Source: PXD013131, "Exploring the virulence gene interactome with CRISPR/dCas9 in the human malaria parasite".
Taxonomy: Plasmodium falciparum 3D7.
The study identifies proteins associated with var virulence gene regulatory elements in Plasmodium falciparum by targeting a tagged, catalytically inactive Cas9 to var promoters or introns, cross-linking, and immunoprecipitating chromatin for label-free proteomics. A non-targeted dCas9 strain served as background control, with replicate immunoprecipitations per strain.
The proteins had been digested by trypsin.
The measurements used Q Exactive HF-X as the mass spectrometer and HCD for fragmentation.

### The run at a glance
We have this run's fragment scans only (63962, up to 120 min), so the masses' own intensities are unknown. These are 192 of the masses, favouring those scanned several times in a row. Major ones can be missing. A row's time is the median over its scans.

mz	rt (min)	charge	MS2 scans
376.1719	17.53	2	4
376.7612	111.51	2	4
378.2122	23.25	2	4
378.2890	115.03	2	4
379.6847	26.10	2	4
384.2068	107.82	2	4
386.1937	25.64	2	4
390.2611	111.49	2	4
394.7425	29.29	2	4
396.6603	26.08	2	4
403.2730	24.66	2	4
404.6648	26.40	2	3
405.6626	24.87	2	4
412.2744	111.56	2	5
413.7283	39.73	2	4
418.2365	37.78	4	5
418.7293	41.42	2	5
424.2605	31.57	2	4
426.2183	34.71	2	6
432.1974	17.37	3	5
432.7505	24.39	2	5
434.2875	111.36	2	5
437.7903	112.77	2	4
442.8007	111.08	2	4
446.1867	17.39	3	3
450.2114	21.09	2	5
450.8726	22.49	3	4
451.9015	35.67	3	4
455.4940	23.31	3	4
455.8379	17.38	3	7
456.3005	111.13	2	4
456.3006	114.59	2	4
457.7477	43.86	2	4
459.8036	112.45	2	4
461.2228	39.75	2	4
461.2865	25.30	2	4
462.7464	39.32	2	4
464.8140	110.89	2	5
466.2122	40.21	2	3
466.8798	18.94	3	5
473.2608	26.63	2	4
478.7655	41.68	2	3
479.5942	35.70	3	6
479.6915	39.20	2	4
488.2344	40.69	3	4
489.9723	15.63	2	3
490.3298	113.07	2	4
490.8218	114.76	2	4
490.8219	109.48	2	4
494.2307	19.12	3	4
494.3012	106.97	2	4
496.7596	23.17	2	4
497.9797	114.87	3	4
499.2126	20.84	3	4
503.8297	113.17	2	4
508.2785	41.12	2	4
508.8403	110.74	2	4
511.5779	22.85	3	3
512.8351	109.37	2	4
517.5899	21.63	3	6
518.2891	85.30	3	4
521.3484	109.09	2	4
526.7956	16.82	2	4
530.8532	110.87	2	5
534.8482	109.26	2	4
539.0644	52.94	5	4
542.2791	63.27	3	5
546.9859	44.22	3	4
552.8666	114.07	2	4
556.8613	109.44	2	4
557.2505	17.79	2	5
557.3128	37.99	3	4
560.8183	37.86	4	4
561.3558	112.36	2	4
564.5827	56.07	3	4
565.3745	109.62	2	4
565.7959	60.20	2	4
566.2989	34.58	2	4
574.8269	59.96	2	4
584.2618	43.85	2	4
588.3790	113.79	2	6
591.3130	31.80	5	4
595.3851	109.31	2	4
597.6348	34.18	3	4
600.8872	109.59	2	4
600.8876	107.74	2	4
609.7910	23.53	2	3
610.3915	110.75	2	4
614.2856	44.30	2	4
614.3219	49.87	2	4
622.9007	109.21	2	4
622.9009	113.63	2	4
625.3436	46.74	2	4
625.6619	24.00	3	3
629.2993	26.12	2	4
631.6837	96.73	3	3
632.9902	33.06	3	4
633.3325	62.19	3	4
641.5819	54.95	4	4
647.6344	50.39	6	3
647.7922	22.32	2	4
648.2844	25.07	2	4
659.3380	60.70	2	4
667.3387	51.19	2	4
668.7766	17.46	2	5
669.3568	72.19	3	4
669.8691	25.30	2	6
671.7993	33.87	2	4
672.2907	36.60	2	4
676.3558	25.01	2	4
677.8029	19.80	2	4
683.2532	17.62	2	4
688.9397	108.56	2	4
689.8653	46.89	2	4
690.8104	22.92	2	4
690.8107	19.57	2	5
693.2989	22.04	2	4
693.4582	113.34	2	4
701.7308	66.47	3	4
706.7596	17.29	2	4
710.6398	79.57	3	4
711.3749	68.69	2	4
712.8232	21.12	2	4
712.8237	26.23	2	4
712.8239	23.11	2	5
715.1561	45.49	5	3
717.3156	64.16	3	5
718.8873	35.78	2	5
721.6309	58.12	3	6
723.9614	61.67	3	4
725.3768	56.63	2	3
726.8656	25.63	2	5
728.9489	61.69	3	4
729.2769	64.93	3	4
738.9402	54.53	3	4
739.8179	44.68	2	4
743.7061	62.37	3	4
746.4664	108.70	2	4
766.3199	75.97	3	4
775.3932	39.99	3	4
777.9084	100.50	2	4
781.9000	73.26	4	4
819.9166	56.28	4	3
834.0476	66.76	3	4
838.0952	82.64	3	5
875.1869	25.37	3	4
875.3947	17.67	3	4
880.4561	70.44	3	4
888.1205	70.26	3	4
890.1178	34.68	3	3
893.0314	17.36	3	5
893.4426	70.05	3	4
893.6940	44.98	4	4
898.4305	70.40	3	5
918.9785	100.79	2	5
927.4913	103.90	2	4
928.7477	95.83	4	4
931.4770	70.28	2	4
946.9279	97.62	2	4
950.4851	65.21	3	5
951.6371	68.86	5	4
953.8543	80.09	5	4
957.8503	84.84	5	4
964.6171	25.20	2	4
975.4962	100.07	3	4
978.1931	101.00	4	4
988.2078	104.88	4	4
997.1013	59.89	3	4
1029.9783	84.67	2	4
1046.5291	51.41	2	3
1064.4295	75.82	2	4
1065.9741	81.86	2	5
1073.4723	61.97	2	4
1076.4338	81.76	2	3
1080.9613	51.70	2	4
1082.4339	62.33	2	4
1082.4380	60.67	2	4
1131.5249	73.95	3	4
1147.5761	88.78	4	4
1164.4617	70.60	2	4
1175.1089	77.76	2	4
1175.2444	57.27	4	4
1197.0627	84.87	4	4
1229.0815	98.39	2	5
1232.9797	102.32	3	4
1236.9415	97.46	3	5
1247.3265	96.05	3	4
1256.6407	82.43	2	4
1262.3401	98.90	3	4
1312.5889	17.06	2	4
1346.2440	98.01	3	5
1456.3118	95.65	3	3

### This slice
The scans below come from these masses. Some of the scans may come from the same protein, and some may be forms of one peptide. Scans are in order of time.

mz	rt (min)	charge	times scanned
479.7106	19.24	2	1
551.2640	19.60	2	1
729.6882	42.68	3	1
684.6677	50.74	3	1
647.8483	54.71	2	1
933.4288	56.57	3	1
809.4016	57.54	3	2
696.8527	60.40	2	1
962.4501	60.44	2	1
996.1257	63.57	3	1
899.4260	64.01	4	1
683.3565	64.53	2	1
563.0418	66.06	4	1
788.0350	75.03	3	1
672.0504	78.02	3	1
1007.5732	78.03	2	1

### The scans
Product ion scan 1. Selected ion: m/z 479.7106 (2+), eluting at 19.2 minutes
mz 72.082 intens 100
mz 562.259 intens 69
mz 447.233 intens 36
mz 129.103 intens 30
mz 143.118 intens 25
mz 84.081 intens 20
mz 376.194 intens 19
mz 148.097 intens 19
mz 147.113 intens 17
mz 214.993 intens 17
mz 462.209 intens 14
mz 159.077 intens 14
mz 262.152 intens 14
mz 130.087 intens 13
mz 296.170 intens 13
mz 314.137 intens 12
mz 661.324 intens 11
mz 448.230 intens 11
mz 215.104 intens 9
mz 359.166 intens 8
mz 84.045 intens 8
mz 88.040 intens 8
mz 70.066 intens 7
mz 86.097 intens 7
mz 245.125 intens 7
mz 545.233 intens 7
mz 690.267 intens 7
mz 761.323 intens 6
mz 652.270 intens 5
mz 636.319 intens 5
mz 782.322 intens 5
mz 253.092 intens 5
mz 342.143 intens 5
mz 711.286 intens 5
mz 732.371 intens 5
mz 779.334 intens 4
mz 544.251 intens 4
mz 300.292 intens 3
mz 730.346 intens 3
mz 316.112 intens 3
Marked peaks: no assignments
Candidate: no reliable match

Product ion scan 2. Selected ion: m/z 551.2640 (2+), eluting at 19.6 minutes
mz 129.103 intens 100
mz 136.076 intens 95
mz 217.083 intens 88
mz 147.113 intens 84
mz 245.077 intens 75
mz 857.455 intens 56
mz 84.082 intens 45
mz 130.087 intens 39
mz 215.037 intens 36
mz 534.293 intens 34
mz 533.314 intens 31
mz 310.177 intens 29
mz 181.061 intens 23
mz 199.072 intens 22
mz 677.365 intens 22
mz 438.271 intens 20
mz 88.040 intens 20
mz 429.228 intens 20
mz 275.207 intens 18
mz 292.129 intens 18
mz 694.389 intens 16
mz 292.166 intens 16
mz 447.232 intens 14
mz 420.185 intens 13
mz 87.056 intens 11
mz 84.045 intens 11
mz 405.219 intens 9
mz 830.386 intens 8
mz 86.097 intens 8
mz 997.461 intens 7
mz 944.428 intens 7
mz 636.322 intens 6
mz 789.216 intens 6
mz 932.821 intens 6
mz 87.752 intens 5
Marked peaks: {"147.113": "y1 +K", "275.207": "y2 +K", "438.271": "y3 +Y", "694.389": "y5 +QQ", "857.455": "y6 +Y", "429.228": "y6++", "245.077": "b2 +DE", "129.103": "y1-H2O", "130.087": "y1-NH3", "677.365": "y5-NH3", "88.040": "a1", "217.083": "a2", "292.129": "YQ internal", "292.166": "YK internal", "420.185": "YQQ internal", "84.045": "imm(E-H2O)", "84.082": "imm(K-NH3)", "136.076": "imm(Y)"}
Candidate: DEYQQYKK (0.90)

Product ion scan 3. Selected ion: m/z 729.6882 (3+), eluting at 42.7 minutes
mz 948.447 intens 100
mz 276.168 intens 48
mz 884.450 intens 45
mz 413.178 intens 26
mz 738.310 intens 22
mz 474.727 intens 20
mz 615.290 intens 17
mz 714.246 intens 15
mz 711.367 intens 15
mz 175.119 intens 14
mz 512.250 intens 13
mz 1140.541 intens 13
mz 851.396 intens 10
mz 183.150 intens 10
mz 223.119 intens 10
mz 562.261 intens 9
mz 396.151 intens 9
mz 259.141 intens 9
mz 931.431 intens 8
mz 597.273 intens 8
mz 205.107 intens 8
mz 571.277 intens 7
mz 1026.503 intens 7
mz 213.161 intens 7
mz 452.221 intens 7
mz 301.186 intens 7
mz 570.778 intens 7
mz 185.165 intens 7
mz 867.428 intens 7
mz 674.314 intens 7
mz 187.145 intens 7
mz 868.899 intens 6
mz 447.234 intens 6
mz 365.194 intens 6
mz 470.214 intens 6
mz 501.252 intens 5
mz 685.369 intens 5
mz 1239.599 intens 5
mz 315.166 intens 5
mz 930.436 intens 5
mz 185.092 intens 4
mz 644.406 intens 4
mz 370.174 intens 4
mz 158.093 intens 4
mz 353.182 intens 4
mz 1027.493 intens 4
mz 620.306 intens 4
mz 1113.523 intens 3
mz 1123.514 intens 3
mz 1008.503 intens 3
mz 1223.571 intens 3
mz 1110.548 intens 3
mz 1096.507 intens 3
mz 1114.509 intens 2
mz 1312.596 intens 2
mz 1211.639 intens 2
Marked peaks: {"738.310": "y6", "851.396": "y7 +L", "948.447": "y8 +P", "474.727": "y8++", "365.194": "b3 +LNH", "452.221": "b4 +S", "615.290": "b5 +Y", "1026.503": "b9", "1140.541": "b10 +N", "570.778": "b10++", "620.306": "b11++ +V", "674.314": "y6-CH4SO", "884.450": "y8-CH4SO", "930.436": "y8-H2O", "597.273": "b5-H2O", "1123.514": "b10-NH3", "562.261": "b10-NH3++", "185.092": "PS internal", "413.178": "PSNN internal", "512.250": "PSNNV internal", "571.277": "b10++ isotope"}
Candidate: LNHSYIPSNNVPLSEM(+15.99)NNK (0.90)

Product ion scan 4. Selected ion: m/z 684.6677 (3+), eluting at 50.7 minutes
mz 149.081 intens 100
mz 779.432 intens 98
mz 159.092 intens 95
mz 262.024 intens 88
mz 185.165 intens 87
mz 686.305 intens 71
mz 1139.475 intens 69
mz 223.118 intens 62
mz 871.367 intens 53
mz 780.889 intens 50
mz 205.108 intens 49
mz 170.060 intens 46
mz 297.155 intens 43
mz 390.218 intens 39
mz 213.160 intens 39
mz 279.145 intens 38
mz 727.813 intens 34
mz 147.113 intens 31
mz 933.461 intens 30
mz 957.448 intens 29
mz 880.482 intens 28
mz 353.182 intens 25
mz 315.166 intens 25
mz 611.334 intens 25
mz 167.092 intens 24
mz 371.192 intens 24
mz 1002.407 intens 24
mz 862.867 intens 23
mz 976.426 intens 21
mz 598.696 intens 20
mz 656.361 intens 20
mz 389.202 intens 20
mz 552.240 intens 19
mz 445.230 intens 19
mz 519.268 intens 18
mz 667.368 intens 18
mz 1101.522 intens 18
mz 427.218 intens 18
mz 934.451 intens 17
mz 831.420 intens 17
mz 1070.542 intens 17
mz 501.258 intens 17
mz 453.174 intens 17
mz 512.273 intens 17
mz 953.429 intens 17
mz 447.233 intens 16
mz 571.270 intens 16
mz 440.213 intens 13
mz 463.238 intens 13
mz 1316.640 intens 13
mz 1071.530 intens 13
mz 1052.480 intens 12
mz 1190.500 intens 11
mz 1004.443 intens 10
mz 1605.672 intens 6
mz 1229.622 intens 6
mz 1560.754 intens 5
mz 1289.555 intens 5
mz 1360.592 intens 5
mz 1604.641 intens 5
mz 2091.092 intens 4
Marked peaks: {"147.113": "y1 +K", "1101.522": "y8", "1229.622": "y9 +K", "1316.640": "y10 +S", "1560.754": "y12 +PF", "780.889": "y12++", "831.420": "y13++ +T", "933.461": "y15++ +GF", "953.429": "b15++", "571.270": "b5-H2O", "934.451": "b8-NH3", "159.092": "imm(W)"}
Candidate: WGFTPFSKDEYQQYKK (0.90)

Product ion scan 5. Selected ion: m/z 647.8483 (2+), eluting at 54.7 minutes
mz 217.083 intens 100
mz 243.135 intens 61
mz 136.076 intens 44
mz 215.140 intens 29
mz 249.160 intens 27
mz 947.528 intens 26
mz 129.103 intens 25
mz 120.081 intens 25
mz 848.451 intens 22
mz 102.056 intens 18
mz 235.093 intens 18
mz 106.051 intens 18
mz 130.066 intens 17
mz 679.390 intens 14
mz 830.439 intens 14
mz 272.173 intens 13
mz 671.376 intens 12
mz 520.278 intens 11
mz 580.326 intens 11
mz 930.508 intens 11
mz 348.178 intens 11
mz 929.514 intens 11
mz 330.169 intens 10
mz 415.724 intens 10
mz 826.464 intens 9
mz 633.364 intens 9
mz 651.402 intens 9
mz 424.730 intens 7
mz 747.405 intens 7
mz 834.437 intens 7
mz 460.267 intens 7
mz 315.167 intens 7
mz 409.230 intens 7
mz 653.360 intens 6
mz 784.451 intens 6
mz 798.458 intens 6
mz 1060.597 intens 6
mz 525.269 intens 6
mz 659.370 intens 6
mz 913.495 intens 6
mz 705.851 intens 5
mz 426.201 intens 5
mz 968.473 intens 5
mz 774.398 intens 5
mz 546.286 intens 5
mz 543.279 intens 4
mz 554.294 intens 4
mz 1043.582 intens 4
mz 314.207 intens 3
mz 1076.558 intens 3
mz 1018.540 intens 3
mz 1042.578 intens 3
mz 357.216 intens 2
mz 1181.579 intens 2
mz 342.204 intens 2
Marked peaks: {"106.051": "y1 +S", "235.093": "y2 +E", "348.178": "y3 +L", "1018.540": "y9", "520.278": "b4", "633.364": "b5 +I", "747.405": "b6 +N", "848.451": "b7 +T", "424.730": "b7++", "947.528": "b8 +V", "1060.597": "b9 +L", "217.083": "y2-H2O", "330.169": "y3-H2O", "830.439": "b7-H2O", "415.724": "b7-H2O++", "929.514": "b8-H2O", "930.508": "b8-NH3", "1043.582": "b9-NH3", "249.160": "a2", "215.140": "LE-CO internal", "243.135": "LE internal", "314.207": "TVL internal", "315.167": "NTV internal", "342.204": "VLE internal", "357.216": "KDI internal", "102.056": "imm(E)", "136.076": "imm(Y)"}
Candidate: IYKDINTVLES (0.99)

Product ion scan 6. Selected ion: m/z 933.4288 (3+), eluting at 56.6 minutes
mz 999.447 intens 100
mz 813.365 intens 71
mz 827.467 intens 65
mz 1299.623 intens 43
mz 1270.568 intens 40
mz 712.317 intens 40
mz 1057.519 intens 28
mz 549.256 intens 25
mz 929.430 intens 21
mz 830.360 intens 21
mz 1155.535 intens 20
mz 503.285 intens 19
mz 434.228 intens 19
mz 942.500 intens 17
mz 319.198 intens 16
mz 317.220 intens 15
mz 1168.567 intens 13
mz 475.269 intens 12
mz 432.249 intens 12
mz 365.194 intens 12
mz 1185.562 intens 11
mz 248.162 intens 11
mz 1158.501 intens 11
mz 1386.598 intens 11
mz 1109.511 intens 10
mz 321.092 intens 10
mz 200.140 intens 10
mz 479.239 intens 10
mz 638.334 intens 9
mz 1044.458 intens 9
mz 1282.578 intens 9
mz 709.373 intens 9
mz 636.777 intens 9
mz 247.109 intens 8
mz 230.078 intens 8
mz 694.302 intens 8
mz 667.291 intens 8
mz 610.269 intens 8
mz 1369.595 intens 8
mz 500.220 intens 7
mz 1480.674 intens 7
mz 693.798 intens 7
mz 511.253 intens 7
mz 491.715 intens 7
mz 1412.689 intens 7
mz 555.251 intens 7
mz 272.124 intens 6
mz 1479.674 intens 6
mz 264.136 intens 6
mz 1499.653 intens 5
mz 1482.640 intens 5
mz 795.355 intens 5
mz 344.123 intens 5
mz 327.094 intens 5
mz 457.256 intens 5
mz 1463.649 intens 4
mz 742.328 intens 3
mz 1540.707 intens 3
Marked peaks: {"317.220": "y3 +GLK", "432.249": "y4 +D", "503.285": "y5 +A", "827.467": "y8 +PNL", "942.500": "y9 +D", "1057.519": "y10 +D", "1185.562": "y11 +Q", "1299.623": "y12 +N", "1412.689": "y13 +I", "365.194": "b3 +NIH", "479.239": "b4 +N", "610.269": "b5 +M", "667.291": "b6 +G", "830.360": "b7 +Y", "929.430": "b8 +V", "1044.458": "b9 +D", "1158.501": "b10 +N", "636.777": "b11++ +N", "1386.598": "b12 +N", "693.798": "b12++", "1499.653": "b13 +I", "1168.567": "y11-NH3", "1282.578": "y12-NH3", "1482.640": "b13-NH3", "200.140": "a2", "230.078": "DN internal", "344.123": "DNN internal", "511.253": "PNLAD internal", "694.302": "b12++ isotope"}
Candidate: NIHNMGYVDNNNINQDDPNLADGLK (0.99)

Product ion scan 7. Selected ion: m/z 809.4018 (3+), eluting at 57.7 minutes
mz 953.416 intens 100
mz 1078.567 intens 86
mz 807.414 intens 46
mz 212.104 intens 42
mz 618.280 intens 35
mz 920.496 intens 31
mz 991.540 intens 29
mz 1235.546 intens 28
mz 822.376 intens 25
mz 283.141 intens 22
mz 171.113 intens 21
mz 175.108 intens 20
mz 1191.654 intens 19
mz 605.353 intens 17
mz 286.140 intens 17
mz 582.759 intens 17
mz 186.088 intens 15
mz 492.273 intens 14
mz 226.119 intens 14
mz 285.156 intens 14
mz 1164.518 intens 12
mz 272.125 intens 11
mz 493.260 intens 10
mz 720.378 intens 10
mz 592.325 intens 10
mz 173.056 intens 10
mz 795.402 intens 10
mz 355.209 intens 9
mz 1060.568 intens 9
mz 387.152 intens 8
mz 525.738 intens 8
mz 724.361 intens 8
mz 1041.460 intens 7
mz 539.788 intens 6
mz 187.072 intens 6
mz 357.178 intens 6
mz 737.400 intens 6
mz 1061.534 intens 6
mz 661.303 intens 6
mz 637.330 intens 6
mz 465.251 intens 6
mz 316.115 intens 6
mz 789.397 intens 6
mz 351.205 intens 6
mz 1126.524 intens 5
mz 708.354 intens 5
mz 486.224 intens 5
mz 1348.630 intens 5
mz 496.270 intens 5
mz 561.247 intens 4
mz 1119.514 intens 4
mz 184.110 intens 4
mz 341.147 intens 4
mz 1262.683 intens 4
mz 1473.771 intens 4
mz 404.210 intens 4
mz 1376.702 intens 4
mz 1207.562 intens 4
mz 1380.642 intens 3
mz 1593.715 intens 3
Marked peaks: {"991.540": "y8", "496.270": "y8++", "1078.567": "y9 +S", "539.788": "y9++", "1191.654": "y10 +I", "1235.546": "b10", "1348.630": "b11 +I", "1060.568": "y9-H2O", "1061.534": "y9-NH3", "357.178": "ELN internal"}
Candidate: FLEELNNM(+15.99)NNISFDIINEIK (0.60); or other (0.40)

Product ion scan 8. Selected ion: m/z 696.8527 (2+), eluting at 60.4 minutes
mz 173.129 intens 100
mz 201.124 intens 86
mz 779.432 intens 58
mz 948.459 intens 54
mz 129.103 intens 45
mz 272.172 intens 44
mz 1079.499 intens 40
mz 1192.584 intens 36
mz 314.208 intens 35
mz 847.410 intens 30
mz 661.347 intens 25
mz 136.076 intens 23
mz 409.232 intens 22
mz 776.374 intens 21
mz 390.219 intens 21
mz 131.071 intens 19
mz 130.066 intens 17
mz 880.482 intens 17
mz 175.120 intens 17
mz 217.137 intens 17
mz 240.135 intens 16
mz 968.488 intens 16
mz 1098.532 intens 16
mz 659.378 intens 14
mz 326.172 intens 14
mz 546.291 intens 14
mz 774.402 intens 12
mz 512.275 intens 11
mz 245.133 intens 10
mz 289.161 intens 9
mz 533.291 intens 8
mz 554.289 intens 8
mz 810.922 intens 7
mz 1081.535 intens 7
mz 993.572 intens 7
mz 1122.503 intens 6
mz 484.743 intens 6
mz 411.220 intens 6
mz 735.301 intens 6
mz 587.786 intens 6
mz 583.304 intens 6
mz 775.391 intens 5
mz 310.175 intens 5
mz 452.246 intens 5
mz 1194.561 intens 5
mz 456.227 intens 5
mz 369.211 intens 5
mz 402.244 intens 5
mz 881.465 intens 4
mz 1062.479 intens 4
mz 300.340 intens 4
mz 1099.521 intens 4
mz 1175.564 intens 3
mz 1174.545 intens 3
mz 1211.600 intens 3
Marked peaks: {"175.120": "y1 +R", "289.161": "y2 +N", "402.244": "y3 +L", "533.291": "y4 +M", "661.347": "y5 +Q", "776.374": "y6 +D", "847.410": "y7 +A", "948.459": "y8 +T", "1079.499": "y9 +M", "1192.584": "y10 +L", "201.124": "b2 +TV", "314.208": "b3 +L", "1062.479": "y9-NH3", "1175.564": "y10-NH3", "587.786": "y10-H2O++", "173.129": "a2", "217.137": "LM-CO internal", "245.133": "LM internal"}
Candidate: TVLMTADQMLNR (0.99)

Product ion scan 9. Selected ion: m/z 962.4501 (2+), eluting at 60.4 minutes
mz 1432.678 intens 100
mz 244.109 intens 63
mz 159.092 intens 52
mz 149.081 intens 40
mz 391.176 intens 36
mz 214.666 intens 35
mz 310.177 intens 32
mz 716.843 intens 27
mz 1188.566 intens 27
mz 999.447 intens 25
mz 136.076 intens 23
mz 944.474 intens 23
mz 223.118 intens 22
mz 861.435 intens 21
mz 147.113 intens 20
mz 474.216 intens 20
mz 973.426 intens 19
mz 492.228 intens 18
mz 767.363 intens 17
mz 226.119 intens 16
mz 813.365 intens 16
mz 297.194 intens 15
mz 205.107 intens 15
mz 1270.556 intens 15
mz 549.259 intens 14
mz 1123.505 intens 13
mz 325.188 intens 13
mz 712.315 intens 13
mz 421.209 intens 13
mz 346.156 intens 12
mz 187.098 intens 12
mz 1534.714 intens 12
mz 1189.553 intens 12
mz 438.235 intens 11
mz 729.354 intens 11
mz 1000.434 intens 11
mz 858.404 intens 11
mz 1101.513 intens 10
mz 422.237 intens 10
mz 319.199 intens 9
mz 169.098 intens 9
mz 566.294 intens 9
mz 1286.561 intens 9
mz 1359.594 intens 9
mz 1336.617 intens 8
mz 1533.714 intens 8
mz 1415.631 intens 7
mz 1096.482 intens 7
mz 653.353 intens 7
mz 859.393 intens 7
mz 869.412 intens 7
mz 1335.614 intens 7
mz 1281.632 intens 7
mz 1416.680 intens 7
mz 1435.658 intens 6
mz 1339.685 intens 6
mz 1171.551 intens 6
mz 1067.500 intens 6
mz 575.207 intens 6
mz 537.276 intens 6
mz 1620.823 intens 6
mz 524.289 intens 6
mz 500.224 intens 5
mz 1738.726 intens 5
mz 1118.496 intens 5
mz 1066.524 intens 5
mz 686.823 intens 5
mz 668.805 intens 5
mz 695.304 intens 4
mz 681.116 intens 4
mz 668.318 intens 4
Relative to scan 4, the neutral mass is about 128.10 Da lighter. Shared peaks include scan 4's y1. Moved by the same mass, divided by the ion's charge: that scan's y8 to 973.426 (y7 here), y9 to 1101.513 (y8 here), y10 to 1188.566 (y9 here), y12 to 1432.678 (y11 here), y12++ to 716.843 (y11++ here).
Marked peaks: {"147.113": "y1 +K", "310.177": "y2 +Y", "438.235": "y3 +Q", "566.294": "y4 +Q", "729.354": "y5 +Y", "858.404": "y6 +E", "973.426": "y7 +D", "1101.513": "y8 +K", "1188.566": "y9 +S", "1335.614": "y10 +F", "668.318": "y10++", "1432.678": "y11 +P", "716.843": "y11++", "1533.714": "y12 +T", "767.363": "y12++", "869.412": "y14++ +GF", "244.109": "b2 +WG", "391.176": "b3 +F", "492.228": "b4 +T", "421.209": "y3-NH3", "549.259": "y4-NH3", "1415.631": "y11-NH3", "474.216": "b4-H2O", "136.076": "imm(Y)", "159.092": "imm(W)", "1336.617": "y10 isotope", "1534.714": "y12 isotope"}
Candidate: WGFTPFSKDEYQQYK (0.99)

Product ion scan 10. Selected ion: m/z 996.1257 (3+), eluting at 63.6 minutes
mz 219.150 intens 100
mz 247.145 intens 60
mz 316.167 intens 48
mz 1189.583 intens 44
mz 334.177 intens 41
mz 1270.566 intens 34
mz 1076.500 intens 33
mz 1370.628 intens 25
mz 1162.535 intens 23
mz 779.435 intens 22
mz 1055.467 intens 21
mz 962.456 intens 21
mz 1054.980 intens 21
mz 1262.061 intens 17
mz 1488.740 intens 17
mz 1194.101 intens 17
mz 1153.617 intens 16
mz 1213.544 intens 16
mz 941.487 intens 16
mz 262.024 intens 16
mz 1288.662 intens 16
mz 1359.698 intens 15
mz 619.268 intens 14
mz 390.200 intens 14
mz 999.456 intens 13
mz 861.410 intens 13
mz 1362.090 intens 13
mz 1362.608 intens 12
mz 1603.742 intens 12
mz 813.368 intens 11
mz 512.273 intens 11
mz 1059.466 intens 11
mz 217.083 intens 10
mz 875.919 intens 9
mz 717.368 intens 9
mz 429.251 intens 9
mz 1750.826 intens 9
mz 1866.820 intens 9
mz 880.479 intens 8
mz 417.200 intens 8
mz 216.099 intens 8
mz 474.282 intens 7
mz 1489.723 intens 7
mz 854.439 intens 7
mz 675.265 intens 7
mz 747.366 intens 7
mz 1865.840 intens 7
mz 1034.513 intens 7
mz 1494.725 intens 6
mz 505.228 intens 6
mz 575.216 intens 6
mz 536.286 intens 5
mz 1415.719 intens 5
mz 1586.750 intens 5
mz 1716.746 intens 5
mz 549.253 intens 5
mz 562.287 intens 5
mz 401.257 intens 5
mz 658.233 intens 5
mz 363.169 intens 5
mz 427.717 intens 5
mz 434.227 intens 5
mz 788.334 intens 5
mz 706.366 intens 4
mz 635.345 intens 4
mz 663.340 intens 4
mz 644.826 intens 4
Marked peaks: {"390.200": "y3 +NEK", "505.228": "y4 +D", "619.268": "y5 +N", "747.366": "y6 +K", "861.410": "y7 +N", "962.456": "y8 +T", "1076.500": "y9 +N", "1189.583": "y10 +L", "1288.662": "y11 +V", "644.826": "y11++", "1359.698": "y12 +A", "1488.740": "y13 +E", "1603.742": "y14 +D", "1750.826": "y15 +F", "875.919": "y15++", "1865.840": "y16 +D", "1054.980": "y18++ +NE", "1162.535": "y20++ +SQ", "1270.566": "y22++ +DT", "1370.628": "y24++ +SI", "247.145": "b2 +FV", "334.177": "b3 +S", "562.287": "b5 +ID", "663.340": "b6 +T", "1059.466": "y9-NH3", "1586.750": "y14-NH3", "1262.061": "y22-NH3++", "1362.090": "y24-NH3++", "316.167": "b3-H2O", "429.251": "b4-H2O", "219.150": "a2", "635.345": "a6", "216.099": "SQ internal", "217.083": "DT internal", "417.200": "SIDT internal"}
Candidate: FVSIDTSQNEDFDEAVLNTNKNDNEK (0.99)

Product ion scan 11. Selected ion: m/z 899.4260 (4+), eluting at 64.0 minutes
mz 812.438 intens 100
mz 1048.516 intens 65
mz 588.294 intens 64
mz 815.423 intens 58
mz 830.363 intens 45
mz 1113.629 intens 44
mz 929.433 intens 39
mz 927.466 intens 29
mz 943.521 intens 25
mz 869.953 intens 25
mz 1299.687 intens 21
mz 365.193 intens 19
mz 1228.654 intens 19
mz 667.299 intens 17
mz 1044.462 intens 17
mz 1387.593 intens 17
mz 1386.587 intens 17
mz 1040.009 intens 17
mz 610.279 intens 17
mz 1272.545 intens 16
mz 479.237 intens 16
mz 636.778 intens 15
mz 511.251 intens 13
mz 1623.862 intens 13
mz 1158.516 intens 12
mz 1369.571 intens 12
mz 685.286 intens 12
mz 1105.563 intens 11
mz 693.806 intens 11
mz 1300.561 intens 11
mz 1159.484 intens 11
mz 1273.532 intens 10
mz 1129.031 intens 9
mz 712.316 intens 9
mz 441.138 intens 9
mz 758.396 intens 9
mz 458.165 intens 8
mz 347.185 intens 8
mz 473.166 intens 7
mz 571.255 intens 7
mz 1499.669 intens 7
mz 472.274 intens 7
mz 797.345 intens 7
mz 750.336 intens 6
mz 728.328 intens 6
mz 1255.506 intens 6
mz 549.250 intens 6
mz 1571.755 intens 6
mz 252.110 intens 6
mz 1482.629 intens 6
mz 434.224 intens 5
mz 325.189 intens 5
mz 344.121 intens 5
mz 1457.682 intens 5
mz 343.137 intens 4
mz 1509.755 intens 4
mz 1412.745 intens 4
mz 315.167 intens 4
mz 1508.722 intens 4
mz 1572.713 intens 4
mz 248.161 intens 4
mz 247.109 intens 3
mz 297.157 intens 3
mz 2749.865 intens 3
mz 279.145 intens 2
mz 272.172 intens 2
Compared with scan 6, this peptide measures about 796.41 Da heavier. Shared peaks include that scan's b7, b8, b9, b10, b11++, b12, b12++ and b13. Moved by the same mass: scan 6's y3 to 1113.629 (y11 here), y4 to 1228.654 (y12 here), y5 to 1299.687 (y13 here), y8 to 1623.862 (y16 here).
Marked peaks: {"434.224": "y3 +MQR", "588.294": "y5 +PG", "758.396": "y7 +GL", "815.423": "y8 +G", "943.521": "y9 +K", "1113.629": "y11 +GL", "1228.654": "y12 +D", "1299.687": "y13 +A", "1623.862": "y16 +PNL", "812.438": "y16++", "869.953": "y17++ +D", "927.466": "y18++ +D", "1048.516": "y20++ +NQ", "365.193": "b3 +NIH", "479.237": "b4 +N", "610.279": "b5 +M", "667.299": "b6 +G", "830.363": "b7 +Y", "929.433": "b8 +V", "1044.462": "b9 +D", "1158.516": "b10 +N", "1272.545": "b11 +N", "636.778": "b11++", "1386.587": "b12 +N", "693.806": "b12++", "1499.669": "b13 +I", "750.336": "b13++", "1040.009": "y20-NH3++", "347.185": "b3-H2O", "1255.506": "b11-NH3", "1369.571": "b12-NH3", "685.286": "b12-NH3++", "1482.629": "b13-NH3", "1572.713": "b30-NH3++", "252.110": "HN internal", "325.189": "PNL internal", "343.137": "NNN internal", "344.121": "DNN internal", "458.165": "DNNN internal", "473.166": "NQDD internal", "511.251": "PNLAD internal", "1387.593": "b12 isotope"}
Candidate: NIHNMGYVDNNNINQDDPNLADGLKGGLPGMQR (0.99)

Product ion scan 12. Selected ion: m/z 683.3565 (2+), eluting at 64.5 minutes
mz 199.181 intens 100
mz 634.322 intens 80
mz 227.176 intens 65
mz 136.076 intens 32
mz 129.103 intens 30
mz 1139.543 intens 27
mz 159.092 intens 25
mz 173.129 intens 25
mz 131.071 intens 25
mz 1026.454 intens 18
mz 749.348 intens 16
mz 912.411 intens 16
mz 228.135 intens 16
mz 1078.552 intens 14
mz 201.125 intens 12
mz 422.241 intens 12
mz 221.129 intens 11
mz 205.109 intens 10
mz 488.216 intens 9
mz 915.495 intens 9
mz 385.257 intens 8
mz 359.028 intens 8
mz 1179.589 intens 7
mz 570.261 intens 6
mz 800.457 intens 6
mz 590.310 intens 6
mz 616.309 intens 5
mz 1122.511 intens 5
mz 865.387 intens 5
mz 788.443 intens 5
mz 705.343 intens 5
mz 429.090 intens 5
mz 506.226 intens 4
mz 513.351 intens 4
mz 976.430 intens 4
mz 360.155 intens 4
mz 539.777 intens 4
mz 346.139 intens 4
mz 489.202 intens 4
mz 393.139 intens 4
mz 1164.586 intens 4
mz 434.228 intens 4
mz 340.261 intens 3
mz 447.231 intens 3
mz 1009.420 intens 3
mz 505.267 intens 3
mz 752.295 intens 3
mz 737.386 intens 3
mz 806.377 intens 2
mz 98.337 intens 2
Marked peaks: {"422.241": "y3 +FQK", "634.322": "y5 +PD", "749.348": "y6 +D", "912.411": "y7 +Y", "1026.454": "y8 +N", "1139.543": "y9 +L", "227.176": "b2 +LI", "340.261": "b3 +L", "129.103": "y1-H2O", "616.309": "y5-H2O", "1122.511": "y9-NH3", "199.181": "a2", "228.135": "LN internal", "360.155": "PDF internal", "393.139": "NYD internal", "488.216": "PDFQ internal", "506.226": "LNYD internal", "136.076": "imm(Y)"}
Candidate: LILNYDPDFQK (0.99)

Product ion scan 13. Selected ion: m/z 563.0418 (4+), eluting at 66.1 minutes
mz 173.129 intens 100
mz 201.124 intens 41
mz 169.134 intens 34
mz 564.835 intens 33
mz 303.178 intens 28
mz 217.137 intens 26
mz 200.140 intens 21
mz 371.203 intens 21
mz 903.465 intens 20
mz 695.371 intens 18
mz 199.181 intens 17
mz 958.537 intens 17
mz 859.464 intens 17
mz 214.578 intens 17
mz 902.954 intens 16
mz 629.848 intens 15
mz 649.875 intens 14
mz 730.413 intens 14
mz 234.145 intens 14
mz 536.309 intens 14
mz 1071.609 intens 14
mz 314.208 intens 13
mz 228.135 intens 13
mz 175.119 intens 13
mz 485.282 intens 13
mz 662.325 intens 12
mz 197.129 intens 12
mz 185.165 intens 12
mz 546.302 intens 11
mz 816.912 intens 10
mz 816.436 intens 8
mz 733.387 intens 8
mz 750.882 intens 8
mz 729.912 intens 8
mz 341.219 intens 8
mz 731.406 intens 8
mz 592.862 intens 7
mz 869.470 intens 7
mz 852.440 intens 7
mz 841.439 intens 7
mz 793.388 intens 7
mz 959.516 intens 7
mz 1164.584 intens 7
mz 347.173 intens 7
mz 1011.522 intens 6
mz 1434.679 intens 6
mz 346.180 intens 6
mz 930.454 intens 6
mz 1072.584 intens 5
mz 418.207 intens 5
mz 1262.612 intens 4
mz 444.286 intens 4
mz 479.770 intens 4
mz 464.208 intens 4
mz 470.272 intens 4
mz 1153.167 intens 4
Marked peaks: {"234.145": "y2 +SK", "371.203": "y3 +H", "470.272": "y4 +V", "629.848": "y10++", "695.371": "y11++ +M", "816.912": "y13++ +DQ", "852.440": "y14++ +A", "902.954": "y15++ +T", "201.124": "b2 +TV", "314.208": "b3 +L", "546.302": "b5 +MT", "750.882": "y12-NH3++", "173.129": "a2", "346.180": "LMT internal"}
Candidate: TVLMTADQMLNRIEYVHSK (0.99)

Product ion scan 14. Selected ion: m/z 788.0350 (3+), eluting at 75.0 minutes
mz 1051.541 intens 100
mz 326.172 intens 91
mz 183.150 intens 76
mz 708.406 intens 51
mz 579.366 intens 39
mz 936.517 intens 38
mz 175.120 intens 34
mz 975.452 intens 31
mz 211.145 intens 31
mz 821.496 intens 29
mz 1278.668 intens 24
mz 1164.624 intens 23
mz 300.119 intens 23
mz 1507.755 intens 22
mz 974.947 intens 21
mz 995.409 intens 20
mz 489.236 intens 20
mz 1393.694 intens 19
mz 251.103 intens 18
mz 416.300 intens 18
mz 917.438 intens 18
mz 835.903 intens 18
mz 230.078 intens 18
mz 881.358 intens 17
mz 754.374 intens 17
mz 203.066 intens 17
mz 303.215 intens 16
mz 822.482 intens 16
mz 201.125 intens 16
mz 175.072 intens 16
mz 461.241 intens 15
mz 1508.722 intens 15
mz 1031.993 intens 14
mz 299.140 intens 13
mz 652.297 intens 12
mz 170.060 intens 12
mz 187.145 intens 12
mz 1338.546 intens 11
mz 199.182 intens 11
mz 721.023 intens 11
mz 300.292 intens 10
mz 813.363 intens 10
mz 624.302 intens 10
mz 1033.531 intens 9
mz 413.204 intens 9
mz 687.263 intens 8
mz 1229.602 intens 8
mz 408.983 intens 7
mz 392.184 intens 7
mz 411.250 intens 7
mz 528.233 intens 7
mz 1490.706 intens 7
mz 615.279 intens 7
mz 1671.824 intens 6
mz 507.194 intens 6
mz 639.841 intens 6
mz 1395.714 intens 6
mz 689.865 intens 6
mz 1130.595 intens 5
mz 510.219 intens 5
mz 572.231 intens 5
Marked peaks: {"175.120": "y1 +R", "303.215": "y2 +K", "416.300": "y3 +L", "579.366": "y4 +Y", "708.406": "y5 +E", "821.496": "y6 +I", "411.250": "y6++", "936.517": "y7 +D", "1051.541": "y8 +D", "1164.624": "y9 +I", "1278.668": "y10 +N", "639.841": "y10++", "1393.694": "y11 +D", "1507.755": "y12 +N", "754.374": "y12++", "835.903": "y13++ +Y", "917.438": "y14++ +Y", "974.947": "y15++ +D", "203.066": "b2 +SD", "300.119": "b3 +P", "413.204": "b4 +L", "528.233": "b5 +D", "1033.531": "y8-H2O", "1490.706": "y12-NH3", "510.219": "b5-H2O", "175.072": "a2", "183.150": "PL-CO internal", "211.145": "PL internal", "230.078": "ND internal", "326.172": "DPL internal", "392.184": "LDY internal", "489.236": "PLDY internal", "652.297": "PLDYY internal", "975.452": "y15++ isotope"}
Candidate: SDPLDYYNDNIDDIEYLKR at M+1 (0.99)

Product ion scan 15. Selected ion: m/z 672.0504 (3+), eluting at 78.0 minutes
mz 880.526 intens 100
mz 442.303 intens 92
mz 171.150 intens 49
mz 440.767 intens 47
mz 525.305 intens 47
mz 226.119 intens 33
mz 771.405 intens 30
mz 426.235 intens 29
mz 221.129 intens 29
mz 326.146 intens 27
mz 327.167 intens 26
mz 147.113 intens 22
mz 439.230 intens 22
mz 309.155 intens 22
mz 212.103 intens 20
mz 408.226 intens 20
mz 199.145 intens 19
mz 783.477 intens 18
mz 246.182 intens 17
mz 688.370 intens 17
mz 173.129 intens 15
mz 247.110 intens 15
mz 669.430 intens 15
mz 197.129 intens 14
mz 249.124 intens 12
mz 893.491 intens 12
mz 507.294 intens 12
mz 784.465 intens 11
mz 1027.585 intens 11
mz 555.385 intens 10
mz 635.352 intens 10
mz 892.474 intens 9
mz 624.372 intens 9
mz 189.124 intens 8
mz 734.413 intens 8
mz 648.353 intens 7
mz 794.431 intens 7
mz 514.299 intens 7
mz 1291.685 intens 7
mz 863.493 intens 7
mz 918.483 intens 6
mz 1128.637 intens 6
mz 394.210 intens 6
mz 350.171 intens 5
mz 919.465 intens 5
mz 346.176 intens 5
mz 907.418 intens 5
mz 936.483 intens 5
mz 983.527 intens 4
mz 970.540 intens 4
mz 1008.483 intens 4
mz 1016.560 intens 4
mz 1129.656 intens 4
Marked peaks: {"147.113": "y1 +K", "246.182": "y2 +V", "173.129": "y3++ +V", "442.303": "y4 +P", "555.385": "y5 +I", "669.430": "y6 +N", "783.477": "y7 +N", "880.526": "y8 +P", "440.767": "y8++", "1027.585": "y9 +F", "514.299": "y9++", "1128.637": "y10 +T", "199.145": "b2 +VV", "525.305": "b5 +PQT", "624.372": "b6 +V", "863.493": "y8-NH3", "507.294": "b5-H2O", "171.150": "a2", "197.129": "VP internal", "212.103": "PN internal", "221.129": "TF-CO internal", "226.119": "PQ internal", "249.124": "TF internal", "309.155": "PQT-H2O internal", "326.146": "PNN internal", "327.167": "PQT internal", "346.176": "TFP internal", "426.235": "VPQT internal", "439.230": "PNNI internal", "635.352": "PNNIPV internal", "688.370": "PQTVVY internal"}
Candidate: VVPQTVVYTFPNNIPVVK (0.99)

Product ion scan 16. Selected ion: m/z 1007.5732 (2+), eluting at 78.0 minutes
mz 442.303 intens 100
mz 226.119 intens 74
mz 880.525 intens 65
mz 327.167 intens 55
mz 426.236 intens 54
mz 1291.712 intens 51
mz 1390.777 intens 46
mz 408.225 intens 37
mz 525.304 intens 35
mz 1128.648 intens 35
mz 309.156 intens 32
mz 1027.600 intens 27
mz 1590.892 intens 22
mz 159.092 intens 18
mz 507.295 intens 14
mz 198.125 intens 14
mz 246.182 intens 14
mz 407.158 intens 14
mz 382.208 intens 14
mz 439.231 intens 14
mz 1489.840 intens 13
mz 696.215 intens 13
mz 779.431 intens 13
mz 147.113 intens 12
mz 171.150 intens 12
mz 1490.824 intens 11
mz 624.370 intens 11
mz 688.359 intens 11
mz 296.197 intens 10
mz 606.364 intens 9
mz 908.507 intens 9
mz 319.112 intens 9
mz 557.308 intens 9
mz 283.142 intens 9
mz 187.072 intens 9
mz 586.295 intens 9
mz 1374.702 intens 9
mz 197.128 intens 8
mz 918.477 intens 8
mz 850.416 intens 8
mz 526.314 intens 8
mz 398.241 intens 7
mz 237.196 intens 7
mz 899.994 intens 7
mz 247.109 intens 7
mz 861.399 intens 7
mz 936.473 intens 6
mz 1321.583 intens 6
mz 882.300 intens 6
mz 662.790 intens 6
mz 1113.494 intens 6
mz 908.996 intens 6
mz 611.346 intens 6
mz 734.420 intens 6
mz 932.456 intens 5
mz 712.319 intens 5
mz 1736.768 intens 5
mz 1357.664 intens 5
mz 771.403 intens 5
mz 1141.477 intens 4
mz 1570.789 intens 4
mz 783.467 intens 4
Same neutral mass as scan 15, in a different charge state and at about the same time. The peaks in common include scan 15's b6, y1, y2, y4, y7, y8, y9 and y10.
Marked peaks: {"147.113": "y1 +K", "246.182": "y2 +V", "442.303": "y4 +PV", "783.467": "y7 +NNI", "880.525": "y8 +P", "1027.600": "y9 +F", "1128.648": "y10 +T", "1291.712": "y11 +Y", "1390.777": "y12 +V", "1489.840": "y13 +V", "1590.892": "y14 +T", "908.507": "y16++ +PQ", "296.197": "b3 +VVP", "525.304": "b5 +QT", "624.370": "b6 +V", "899.994": "y16-NH3++", "507.295": "b5-H2O", "606.364": "b6-H2O", "171.150": "a2", "197.128": "VP internal", "198.125": "PQ-CO internal", "226.119": "PQ internal", "309.156": "PQT-H2O internal", "327.167": "PQT internal", "426.236": "VPQT internal", "439.231": "PNNI internal"}
Candidate: VVPQTVVYTFPNNIPVVK (0.99)

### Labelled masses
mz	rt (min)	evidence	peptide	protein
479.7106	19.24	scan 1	not assigned	-
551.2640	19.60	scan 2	DEYQQYKK	60S ribosomal protein L10, putative (Q8ILV2)
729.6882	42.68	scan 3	LNHSYIPSNNVPLSEM(+15.99)NNK	Vesicle-associated membrane protein, putative (Q8IL71)
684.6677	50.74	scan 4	WGFTPFSKDEYQQYKK	60S ribosomal protein L10, putative (Q8ILV2)
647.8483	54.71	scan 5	IYKDINTVLES	60S ribosomal protein L10, putative (Q8ILV2)
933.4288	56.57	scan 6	NIHNMGYVDNNNINQDDPNLADGLK	Vesicle-associated membrane protein, putative (Q8IL71)
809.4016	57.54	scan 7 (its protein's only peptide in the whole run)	FLEELNNM(+15.99)NNISFDIINEIK (uncertain)	Translation initiation factor SUI1, putative (Q8I375), if the peptide is right (rests on one peptide)
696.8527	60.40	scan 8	TVLMTADQMLNR	CK1
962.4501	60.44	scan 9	WGFTPFSKDEYQQYK	60S ribosomal protein L10, putative (Q8ILV2)
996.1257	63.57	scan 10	FVSIDTSQNEDFDEAVLNTNKNDNEK	Heat shock protein 90, putative (Q8III6)
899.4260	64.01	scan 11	NIHNMGYVDNNNINQDDPNLADGLKGGLPGMQR	Vesicle-associated membrane protein, putative (Q8IL71)
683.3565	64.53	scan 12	LILNYDPDFQK	Uncharacterized protein (Q8IL82)
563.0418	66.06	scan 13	TVLMTADQMLNRIEYVHSK	CK1
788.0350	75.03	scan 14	SDPLDYYNDNIDDIEYLKR at M+1	Phospholipid-transporting ATPase, putative (Q8I5I3)
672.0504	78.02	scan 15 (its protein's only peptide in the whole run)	VVPQTVVYTFPNNIPVVK	Uncharacterized protein (C0H5B0) (rests on one peptide)
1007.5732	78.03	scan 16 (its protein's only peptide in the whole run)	VVPQTVVYTFPNNIPVVK	Uncharacterized protein (C0H5B0) (rests on one peptide)

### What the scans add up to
- Scans 2, 4, 5 and 9: 4 peptides of 60S ribosomal protein L10, putative (PF3D7_1414300, Q8ILV2). These scans cover residues 171-186 and 209-219 of its 219 residues.
- Scans 3, 6 and 11: 3 peptides of Vesicle-associated membrane protein, putative (PF3D7_1439800, Q8IL71). These scans cover residues 126-177 of its 241 residues.
- Scans 8 and 13: 2 peptides of Casein kinase I (CK1, Q8IHZ9). These scans cover residues 104-122 of its 324 residues.